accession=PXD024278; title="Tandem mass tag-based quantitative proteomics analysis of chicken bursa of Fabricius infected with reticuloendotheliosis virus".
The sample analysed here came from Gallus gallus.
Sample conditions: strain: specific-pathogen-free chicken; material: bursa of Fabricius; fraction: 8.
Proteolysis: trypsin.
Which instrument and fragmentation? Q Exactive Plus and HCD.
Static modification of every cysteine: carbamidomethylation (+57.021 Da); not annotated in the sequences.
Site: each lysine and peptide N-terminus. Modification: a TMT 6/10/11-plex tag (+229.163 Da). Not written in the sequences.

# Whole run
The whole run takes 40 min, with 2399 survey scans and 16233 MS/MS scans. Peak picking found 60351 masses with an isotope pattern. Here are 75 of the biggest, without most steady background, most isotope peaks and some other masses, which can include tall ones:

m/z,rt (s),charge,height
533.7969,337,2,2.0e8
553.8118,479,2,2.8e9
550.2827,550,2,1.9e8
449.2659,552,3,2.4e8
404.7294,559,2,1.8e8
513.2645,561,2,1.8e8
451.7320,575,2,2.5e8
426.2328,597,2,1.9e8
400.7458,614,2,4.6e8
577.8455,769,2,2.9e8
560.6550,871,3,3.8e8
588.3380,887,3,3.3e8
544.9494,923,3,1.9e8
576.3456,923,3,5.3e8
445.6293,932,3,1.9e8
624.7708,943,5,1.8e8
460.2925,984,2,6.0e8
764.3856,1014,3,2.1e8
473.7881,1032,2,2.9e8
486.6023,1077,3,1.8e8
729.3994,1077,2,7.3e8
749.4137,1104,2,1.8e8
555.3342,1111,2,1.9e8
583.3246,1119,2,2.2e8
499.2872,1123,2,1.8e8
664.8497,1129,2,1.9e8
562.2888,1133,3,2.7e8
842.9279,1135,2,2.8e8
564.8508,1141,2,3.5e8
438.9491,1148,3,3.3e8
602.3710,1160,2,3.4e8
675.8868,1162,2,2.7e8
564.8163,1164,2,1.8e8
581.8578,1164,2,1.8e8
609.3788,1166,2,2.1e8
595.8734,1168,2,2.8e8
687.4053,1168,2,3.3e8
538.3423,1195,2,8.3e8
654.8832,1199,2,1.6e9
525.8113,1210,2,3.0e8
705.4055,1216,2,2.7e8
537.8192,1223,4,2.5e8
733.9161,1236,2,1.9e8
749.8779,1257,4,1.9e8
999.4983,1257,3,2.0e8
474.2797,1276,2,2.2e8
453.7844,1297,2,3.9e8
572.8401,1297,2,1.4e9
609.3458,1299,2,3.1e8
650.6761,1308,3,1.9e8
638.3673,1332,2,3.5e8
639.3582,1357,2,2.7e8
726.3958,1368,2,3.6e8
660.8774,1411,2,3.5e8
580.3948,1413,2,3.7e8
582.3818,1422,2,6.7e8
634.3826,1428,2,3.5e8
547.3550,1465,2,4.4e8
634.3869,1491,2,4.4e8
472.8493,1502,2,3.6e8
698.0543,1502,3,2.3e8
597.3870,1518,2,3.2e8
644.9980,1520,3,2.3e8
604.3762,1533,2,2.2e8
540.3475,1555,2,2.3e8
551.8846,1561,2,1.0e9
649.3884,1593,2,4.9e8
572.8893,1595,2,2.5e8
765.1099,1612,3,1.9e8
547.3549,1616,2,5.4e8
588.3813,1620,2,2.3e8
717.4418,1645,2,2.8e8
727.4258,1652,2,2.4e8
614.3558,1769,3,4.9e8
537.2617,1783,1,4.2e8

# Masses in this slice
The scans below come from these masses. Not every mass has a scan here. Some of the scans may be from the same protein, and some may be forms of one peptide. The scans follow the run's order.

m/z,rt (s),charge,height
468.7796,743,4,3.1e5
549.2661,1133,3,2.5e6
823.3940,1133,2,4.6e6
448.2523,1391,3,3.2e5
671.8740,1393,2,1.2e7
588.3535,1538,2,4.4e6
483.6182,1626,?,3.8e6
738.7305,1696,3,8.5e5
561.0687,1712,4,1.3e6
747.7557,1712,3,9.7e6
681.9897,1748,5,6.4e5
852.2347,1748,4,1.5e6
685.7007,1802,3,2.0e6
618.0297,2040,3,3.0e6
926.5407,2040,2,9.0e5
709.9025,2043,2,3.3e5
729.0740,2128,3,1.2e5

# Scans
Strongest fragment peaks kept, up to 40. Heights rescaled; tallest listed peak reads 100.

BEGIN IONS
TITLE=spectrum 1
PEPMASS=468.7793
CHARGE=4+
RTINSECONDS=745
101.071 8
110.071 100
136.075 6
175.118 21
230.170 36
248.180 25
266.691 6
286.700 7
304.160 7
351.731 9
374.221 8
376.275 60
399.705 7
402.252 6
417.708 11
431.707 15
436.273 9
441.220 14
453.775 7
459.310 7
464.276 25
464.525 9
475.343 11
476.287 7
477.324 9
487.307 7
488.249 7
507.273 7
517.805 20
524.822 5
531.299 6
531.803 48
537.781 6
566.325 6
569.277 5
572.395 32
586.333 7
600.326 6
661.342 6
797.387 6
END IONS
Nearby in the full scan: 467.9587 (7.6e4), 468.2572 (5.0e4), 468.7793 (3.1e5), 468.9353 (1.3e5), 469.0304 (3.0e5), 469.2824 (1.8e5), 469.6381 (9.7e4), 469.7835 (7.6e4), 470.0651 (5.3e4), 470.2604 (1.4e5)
Best candidate: KDTMQHTPVK
Est. probability: 0.85
Close rivals: something unlisted (prob. 0.15)
Annotation:
376.275  y1
475.343  y2
572.395  y3
286.700  y3++
351.731  b2++
402.252  b3++
531.803  b5++
600.326  b6++
464.276  precursor-H2O++++
464.525  precursor-NH3++++
101.071  imm. Q
110.071  imm. H
230.170  whole tag

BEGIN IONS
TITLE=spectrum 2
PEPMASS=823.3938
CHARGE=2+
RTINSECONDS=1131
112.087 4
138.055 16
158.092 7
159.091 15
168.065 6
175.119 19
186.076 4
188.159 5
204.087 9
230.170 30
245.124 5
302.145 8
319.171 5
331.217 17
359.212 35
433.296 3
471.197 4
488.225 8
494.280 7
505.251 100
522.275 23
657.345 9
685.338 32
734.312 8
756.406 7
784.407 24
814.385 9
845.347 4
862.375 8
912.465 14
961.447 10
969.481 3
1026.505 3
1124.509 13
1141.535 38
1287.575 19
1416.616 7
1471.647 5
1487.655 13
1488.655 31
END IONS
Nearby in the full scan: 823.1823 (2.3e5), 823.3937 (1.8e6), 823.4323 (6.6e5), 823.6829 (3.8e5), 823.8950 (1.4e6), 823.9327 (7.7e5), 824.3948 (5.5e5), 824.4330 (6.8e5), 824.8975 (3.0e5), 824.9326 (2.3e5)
Best candidate: EYYVQGGDWGSR
Est. probability: 0.99
Close rivals: none found
Annotation:
175.119  y1
319.171  y3
505.251  y4
862.375  y8
961.447  y9
1124.509  y10
1287.575  y11
359.212  b1
522.275  b2
685.338  b3
784.407  b4
912.465  b5
969.481  b6
1026.505  b7
1141.535  b8
158.092  y1-NH3
245.124  y2-NH3
302.145  y3-NH3
488.225  y4-NH3
845.347  y8-NH3
331.217  a1
494.280  a2
657.345  a3
756.406  a4
814.385  precursor-H2O++
112.087  imm. R-NH3
159.091  imm. W
230.170  whole tag

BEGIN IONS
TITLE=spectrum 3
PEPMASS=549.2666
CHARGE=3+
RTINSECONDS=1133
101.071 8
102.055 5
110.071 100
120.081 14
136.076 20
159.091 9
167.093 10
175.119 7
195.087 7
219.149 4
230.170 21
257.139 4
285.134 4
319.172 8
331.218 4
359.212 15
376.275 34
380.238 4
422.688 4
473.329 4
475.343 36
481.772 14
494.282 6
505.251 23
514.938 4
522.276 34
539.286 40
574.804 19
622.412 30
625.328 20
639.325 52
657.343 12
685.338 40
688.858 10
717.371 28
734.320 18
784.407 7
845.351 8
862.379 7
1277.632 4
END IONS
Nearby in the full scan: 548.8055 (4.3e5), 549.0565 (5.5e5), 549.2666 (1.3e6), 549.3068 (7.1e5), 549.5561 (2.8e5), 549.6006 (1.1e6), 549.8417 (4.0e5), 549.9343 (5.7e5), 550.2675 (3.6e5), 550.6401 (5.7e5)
Same neutral mass as scan 2, at another charge and at about the same time. The peaks in common include that scan's b1, b2, b3, b4, y1, y3, y4 and y8.
Best candidate: EYYVQGGDWGSR
Est. probability: 0.99
Close rivals: none found
Annotation:
175.119  y1
319.172  y3
505.251  y4
734.320  y7
862.379  y8
359.212  b1
522.276  b2
685.338  b3
784.407  b4
845.351  y8-NH3
422.688  y8-H2O++
331.218  a1
494.282  a2
657.343  a3
101.071  imm. Q
102.055  imm. E
136.076  imm. Y
159.091  imm. W
230.170  whole tag

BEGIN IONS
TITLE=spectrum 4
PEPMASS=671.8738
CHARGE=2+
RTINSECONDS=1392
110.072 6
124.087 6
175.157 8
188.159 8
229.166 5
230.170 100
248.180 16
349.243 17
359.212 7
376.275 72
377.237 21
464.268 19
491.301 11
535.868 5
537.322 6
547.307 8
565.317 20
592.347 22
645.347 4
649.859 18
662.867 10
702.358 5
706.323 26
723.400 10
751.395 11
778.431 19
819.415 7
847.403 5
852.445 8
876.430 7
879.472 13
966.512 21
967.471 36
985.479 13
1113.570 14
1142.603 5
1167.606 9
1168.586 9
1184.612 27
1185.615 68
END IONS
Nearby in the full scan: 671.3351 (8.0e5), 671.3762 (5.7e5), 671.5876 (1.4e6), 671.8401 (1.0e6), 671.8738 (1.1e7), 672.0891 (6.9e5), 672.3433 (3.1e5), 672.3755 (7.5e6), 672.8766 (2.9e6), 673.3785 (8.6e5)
Best candidate: FSTWTDK
Est. probability: 0.99
Close rivals: none found
Annotation:
376.275  y1
491.301  y2
592.347  y3
778.431  y4
879.472  y5
966.512  y6
377.237  b1
464.268  b2
565.317  b3
751.395  b4
852.445  b5
967.471  b6
547.307  b3-H2O
349.243  a1
537.322  a3
723.400  a4
662.867  precursor-H2O++
230.170  whole tag

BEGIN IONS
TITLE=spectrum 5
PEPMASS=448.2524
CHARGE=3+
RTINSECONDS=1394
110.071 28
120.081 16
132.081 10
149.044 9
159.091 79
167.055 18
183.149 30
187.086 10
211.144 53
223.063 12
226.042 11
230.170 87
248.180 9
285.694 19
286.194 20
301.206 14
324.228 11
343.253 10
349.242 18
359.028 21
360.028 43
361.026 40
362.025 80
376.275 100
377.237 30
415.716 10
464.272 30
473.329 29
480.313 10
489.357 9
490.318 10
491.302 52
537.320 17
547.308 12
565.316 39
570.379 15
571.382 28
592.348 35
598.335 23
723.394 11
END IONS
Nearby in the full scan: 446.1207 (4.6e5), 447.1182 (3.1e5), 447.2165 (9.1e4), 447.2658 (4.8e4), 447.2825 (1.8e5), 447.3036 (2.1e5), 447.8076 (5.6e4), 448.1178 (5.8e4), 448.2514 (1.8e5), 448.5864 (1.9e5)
Same neutral mass as scan 4, in a different charge state and at about the same time. Recurring here: that scan's b1, b2, b3, y1, y2 and y3.
Best candidate: FSTWTDK
Est. probability: 0.99
Close rivals: none found
Annotation:
376.275  y1
491.302  y2
592.348  y3
377.237  b1
464.272  b2
565.316  b3
547.308  b3-H2O
349.242  a1
537.320  a3
120.081  imm. F
159.091  imm. W
230.170  whole tag

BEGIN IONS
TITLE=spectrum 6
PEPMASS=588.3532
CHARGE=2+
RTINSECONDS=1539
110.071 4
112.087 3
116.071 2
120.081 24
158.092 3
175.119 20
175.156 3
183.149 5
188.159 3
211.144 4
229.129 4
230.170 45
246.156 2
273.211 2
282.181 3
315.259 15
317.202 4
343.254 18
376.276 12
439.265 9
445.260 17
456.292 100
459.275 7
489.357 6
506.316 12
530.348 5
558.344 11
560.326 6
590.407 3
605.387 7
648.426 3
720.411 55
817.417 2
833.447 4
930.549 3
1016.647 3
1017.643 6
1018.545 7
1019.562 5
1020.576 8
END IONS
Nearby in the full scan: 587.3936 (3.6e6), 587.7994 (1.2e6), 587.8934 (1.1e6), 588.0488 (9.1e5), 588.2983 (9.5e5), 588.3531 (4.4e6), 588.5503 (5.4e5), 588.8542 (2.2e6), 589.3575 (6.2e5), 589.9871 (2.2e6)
Best candidate: IYVDPLAR
Est. probability: 0.99
Close rivals: none found
Annotation:
175.119  y1
246.156  y2
456.292  y4
833.447  y7
343.254  b1
506.316  b2
605.387  b3
720.411  b4
930.549  b6
158.092  y1-NH3
229.129  y2-NH3
439.265  y4-NH3
315.259  a1
183.149  PL-CO internal
211.144  PL internal
282.181  PLA internal
112.087  imm. R-NH3
230.170  whole tag

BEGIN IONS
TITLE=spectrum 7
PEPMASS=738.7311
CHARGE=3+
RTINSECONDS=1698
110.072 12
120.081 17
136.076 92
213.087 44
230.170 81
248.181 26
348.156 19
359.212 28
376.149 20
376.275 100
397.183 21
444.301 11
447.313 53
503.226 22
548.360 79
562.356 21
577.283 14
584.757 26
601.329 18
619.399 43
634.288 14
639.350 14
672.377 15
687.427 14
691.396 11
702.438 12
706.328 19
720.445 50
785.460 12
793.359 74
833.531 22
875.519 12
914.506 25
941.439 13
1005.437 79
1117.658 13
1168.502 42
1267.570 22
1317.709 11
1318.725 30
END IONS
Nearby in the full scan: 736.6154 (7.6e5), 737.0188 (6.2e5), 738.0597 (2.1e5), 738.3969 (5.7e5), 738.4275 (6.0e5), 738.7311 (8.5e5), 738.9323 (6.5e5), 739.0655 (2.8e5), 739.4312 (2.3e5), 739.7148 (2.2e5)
Best candidate: EAM(ox)ESPDYVLLTATAK with an M+1 precursor
Est. probability: 0.99
Close rivals: none found
Annotation:
376.275  y1
447.313  y2
548.360  y3
619.399  y4
720.445  y5
833.531  y6
359.212  b1
577.283  b3
706.328  b4
793.359  b5
1005.437  b7
1168.502  b8
1267.570  b9
702.438  y5-H2O
941.439  b7-CH4SO
213.087  PD internal
376.149  PDY internal
136.076  imm. Y
230.170  whole tag

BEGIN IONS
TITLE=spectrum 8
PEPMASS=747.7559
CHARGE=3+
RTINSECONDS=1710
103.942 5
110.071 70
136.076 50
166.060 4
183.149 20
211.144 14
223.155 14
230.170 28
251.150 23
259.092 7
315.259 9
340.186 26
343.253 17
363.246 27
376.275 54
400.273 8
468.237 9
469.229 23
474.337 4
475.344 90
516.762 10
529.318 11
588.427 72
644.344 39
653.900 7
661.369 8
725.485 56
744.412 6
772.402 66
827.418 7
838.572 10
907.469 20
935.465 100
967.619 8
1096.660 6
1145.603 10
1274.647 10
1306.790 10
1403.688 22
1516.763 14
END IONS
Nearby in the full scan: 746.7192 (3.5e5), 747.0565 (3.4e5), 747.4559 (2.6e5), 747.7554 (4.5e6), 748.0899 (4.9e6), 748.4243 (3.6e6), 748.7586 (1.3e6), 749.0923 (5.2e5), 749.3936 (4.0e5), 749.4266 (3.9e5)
Best candidate: GLEDQYPIEEIHLVK
Est. probability: 0.98
Close rivals: none found
Annotation:
376.275  y1
475.344  y2
588.427  y3
725.485  y4
363.246  y4++
838.572  y5
967.619  y6
1096.660  y7
1306.790  y9
653.900  y9++
400.273  b2
529.318  b3
644.344  b4
772.402  b5
935.465  b6
1145.603  b8
1274.647  b9
1403.688  b10
1516.763  b11
827.418  b12++
744.412  a5
907.469  a6
183.149  PI-CO internal
211.144  PI internal
223.155  IH-CO internal
251.150  IH internal
259.092  EE internal
340.186  PIE internal
469.229  PIEE internal
110.071  imm. H
136.076  imm. Y
230.170  whole tag

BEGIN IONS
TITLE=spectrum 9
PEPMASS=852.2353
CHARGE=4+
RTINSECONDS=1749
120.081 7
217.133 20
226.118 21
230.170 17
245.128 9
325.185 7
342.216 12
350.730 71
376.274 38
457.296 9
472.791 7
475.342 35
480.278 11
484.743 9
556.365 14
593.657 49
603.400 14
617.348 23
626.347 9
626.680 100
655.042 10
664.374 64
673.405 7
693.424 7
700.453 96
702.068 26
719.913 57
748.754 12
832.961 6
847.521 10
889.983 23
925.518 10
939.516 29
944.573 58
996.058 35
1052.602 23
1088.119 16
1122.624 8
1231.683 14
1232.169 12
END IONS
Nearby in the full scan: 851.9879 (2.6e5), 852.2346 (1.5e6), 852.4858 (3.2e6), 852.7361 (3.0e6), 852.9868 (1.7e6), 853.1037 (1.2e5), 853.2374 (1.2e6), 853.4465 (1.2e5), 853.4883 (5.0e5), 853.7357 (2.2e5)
Best candidate: NIVHCDLKPENVLLASAEPFPQVK
Est. probability: 0.99
Close rivals: none found
Annotation:
376.274  y1
475.342  y2
603.400  y3
700.453  y4
350.730  y4++
847.521  y5
944.573  y6
472.791  y6++
1231.683  y9
457.296  b2
556.365  b3
693.424  b4
484.743  b6++
719.913  b8++
480.278  b8+++
832.961  b10++
889.983  b11++
593.657  b11+++
939.516  b12++
626.680  b12+++
996.058  b13++
664.374  b13+++
1052.602  b14++
702.068  b14+++
1088.119  b15++
342.216  y4-NH3++
1122.624  b16-H2O++
217.133  PF-CO internal
226.118  PQ internal
245.128  PF internal
325.185  PQV internal
120.081  imm. F
230.170  whole tag

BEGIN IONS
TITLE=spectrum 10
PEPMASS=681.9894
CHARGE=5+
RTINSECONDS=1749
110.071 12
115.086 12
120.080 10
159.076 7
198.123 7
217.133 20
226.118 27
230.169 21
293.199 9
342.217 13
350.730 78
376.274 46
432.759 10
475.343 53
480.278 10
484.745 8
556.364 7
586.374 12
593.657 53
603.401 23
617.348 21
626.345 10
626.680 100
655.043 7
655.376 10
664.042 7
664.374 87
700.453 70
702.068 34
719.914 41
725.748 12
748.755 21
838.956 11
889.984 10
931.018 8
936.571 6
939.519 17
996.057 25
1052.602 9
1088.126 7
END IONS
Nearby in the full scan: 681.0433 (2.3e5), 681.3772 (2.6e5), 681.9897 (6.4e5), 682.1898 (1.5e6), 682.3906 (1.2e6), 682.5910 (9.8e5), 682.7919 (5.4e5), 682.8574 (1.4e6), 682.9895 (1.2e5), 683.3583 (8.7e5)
The same neutral mass as scan 9, in a different charge state and at about the same time. Recurring here: that scan's b14++, b14+++, b15++, y1, y2, y3, y4 and y4++.
Best candidate: NIVHCDLKPENVLLASAEPFPQVK
Est. probability: 0.99
Close rivals: none found
Annotation:
376.274  y1
475.343  y2
603.401  y3
700.453  y4
350.730  y4++
556.364  b3
484.745  b6++
719.914  b8++
480.278  b8+++
889.984  b11++
593.657  b11+++
939.519  b12++
626.680  b12+++
996.057  b13++
664.374  b13+++
1052.602  b14++
702.068  b14+++
1088.126  b15++
725.748  b15+++
586.374  y3-NH3
342.217  y4-NH3++
159.076  AS internal
198.123  PQ-CO internal
226.118  PQ internal
110.071  imm. H
120.080  imm. F
230.169  whole tag

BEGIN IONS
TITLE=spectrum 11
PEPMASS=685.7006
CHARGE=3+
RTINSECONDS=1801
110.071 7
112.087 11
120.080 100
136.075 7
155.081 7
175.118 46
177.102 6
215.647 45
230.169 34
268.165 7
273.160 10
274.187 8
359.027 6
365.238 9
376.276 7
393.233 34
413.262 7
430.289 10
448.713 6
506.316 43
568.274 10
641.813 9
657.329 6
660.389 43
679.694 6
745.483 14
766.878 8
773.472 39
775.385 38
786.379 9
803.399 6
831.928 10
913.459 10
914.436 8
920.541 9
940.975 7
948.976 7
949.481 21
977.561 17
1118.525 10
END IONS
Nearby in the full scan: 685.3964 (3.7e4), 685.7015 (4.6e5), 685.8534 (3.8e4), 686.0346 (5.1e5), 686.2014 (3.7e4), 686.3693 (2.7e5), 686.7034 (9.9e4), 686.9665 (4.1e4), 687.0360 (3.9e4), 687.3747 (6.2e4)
Best candidate: YLPGLFGFQEEDVRR
Est. probability: 0.99
Close rivals: none found
Annotation:
175.118  y1
430.289  y3
215.647  y3++
273.160  y4++
803.399  y6
568.274  y9++
641.813  y10++
775.385  y13++
831.928  y14++
393.233  b1
506.316  b2
660.389  b4
773.472  b5
920.541  b6
977.561  b7
940.975  b14++
413.262  y3-NH3
657.329  y5-NH3
786.379  y6-NH3
914.436  y7-NH3
1118.525  y9-NH3
766.878  y13-NH3++
365.238  a1
745.483  a5
679.694  precursor-H2O+++
155.081  PG internal
268.165  LPG internal
112.087  imm. R-NH3
120.080  imm. F
136.075  imm. Y
230.169  whole tag

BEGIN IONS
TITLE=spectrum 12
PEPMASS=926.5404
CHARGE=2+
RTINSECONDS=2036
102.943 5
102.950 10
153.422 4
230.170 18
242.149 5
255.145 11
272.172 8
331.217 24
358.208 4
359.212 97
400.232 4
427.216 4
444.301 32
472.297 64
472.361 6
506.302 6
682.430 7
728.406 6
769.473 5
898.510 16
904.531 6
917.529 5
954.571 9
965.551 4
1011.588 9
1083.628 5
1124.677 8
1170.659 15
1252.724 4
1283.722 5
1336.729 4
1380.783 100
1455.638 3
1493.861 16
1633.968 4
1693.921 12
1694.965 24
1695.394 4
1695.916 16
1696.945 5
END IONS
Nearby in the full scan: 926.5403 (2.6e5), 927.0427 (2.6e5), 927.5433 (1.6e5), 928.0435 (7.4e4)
Best candidate: EIPLSEILQVTQPR
Est. probability: 0.99
Close rivals: none found
Annotation:
272.172  y2
400.232  y3
728.406  y6
954.571  y8
1083.628  y9
1170.659  y10
1283.722  y11
1380.783  y12
1493.861  y13
359.212  b1
472.297  b2
682.430  b4
769.473  b5
898.510  b6
1011.588  b7
1124.677  b8
1252.724  b9
255.145  y2-NH3
331.217  a1
444.301  a2
917.529  precursor-H2O++
242.149  LQ internal
427.216  PLSE internal
230.170  whole tag

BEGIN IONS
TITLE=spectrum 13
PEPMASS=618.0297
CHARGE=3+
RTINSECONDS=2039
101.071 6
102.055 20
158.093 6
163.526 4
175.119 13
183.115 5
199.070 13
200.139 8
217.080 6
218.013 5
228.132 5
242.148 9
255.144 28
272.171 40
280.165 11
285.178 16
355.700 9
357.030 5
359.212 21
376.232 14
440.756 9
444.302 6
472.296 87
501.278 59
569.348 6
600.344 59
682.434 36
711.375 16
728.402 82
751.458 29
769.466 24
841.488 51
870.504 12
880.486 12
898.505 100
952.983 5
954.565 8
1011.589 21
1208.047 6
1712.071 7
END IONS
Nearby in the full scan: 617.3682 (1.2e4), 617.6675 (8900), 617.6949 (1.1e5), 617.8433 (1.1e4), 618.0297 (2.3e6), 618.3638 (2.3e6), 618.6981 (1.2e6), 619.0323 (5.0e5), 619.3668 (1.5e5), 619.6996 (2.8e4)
The same neutral mass as scan 12, at another charge and at about the same time. Shared peaks include that scan's b2, b4, b5, b6, b7, y2, y6 and y8.
Best candidate: EIPLSEILQVTQPR
Est. probability: 0.99
Close rivals: none found
Annotation:
175.119  y1
272.171  y2
501.278  y4
600.344  y5
728.402  y6
841.488  y7
954.565  y8
359.212  b1
472.296  b2
569.348  b3
682.434  b4
769.466  b5
898.505  b6
1011.589  b7
158.093  y1-NH3
255.144  y2-NH3
711.375  y6-NH3
355.700  y6-H2O++
751.458  b5-H2O
444.302  a2
199.070  SE-H2O internal
200.139  QV-CO internal
217.080  SE internal
228.132  QV internal
242.148  LQ internal
101.071  imm. Q
102.055  imm. E

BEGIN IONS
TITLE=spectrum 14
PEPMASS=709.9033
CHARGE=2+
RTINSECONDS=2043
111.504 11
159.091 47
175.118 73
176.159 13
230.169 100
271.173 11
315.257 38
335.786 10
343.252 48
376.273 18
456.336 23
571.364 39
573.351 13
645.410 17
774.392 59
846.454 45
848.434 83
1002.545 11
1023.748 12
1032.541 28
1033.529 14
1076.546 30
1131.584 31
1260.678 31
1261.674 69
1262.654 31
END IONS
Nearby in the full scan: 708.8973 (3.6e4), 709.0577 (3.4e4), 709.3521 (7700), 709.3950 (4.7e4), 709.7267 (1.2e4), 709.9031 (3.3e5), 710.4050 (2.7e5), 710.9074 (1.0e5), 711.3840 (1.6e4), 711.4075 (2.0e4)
Best candidate: LLDGW(diox)WVIR
Est. probability: 0.90
Close rivals: none found
Annotation:
175.118  y1
573.351  y4
848.434  y6
1076.546  y8
343.252  b1
456.336  b2
571.364  b3
846.454  b5
1032.541  b6
1131.584  b7
271.173  y2-NH3
774.392  y5-NH3
315.257  a1
159.091  imm. W
230.169  whole tag

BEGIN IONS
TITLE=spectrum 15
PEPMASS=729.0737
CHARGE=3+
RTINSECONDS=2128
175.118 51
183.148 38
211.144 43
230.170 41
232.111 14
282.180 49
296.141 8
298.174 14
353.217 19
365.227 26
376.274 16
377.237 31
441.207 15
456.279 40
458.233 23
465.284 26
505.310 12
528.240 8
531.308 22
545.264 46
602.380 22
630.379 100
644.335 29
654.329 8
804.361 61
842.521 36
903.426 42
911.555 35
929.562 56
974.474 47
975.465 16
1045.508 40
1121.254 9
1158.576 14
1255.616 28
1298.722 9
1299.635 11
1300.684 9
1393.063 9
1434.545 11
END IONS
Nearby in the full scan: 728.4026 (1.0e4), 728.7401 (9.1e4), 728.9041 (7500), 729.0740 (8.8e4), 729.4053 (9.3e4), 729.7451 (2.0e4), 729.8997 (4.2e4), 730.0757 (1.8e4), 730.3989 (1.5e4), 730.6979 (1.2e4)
Best candidate: FPGVVLSPLAAVCVSPADR with an M+1 precursor
Est. probability: 0.99
Close rivals: none found
Annotation:
175.118  y1
458.233  y4
545.264  y5
644.335  y6
804.361  y7
903.426  y8
974.474  y9
1045.508  y10
1158.576  y11
377.237  b1
531.308  b3
630.379  b4
842.521  b6
929.562  b7
441.207  y4-NH3
528.240  y5-NH3
456.279  b2-H2O
911.555  b7-H2O
602.380  a4
183.148  PL-CO internal
211.144  PL internal
282.180  PLA internal
298.174  LSP internal
353.217  PGVV internal
230.170  whole tag

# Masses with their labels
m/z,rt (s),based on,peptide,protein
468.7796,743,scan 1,KDTMQHTPVK,PHF2
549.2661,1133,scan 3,EYYVQGGDWGSR,EPHX1L
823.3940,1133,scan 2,EYYVQGGDWGSR,EPHX1L
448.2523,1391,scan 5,FSTWTDK,EPHX1L
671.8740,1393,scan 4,FSTWTDK,EPHX1L
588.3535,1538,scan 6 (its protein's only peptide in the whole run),IYVDPLAR,PLOD2 (rests on one peptide)
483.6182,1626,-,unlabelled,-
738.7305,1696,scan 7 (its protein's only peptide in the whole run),EAM(ox)ESPDYVLLTATAK with an M+1 precursor,PPFIBP1 (rests on one peptide)
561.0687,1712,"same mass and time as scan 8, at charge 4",GLEDQYPIEEIHLVK,SCRIB
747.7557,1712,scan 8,GLEDQYPIEEIHLVK,SCRIB
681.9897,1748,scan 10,NIVHCDLKPENVLLASAEPFPQVK,PRKD3
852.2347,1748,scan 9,NIVHCDLKPENVLLASAEPFPQVK,PRKD3
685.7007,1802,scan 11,YLPGLFGFQEEDVRR,a variant or close relative of EPHX1L
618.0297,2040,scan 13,EIPLSEILQVTQPR,PRKD3
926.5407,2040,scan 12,EIPLSEILQVTQPR,PRKD3
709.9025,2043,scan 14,LLDGW(diox)WVIR,NCF1C
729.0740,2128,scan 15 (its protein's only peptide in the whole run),FPGVVLSPLAAVCVSPADR with an M+1 precursor,TSR3 (rests on one peptide)

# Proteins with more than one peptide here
- Scans 2, 3, 4, 5 and 11: 3 peptides of Epoxide hydrolase 1 (EPHX1L, E1C7F4) or of its close relatives.
- Scans 9, 10, 12 and 13: 2 peptides of Serine/threonine-protein kinase (PRKD3, E1C6T4). These scans cover residues 459-472 and 694-717 of its 890 residues.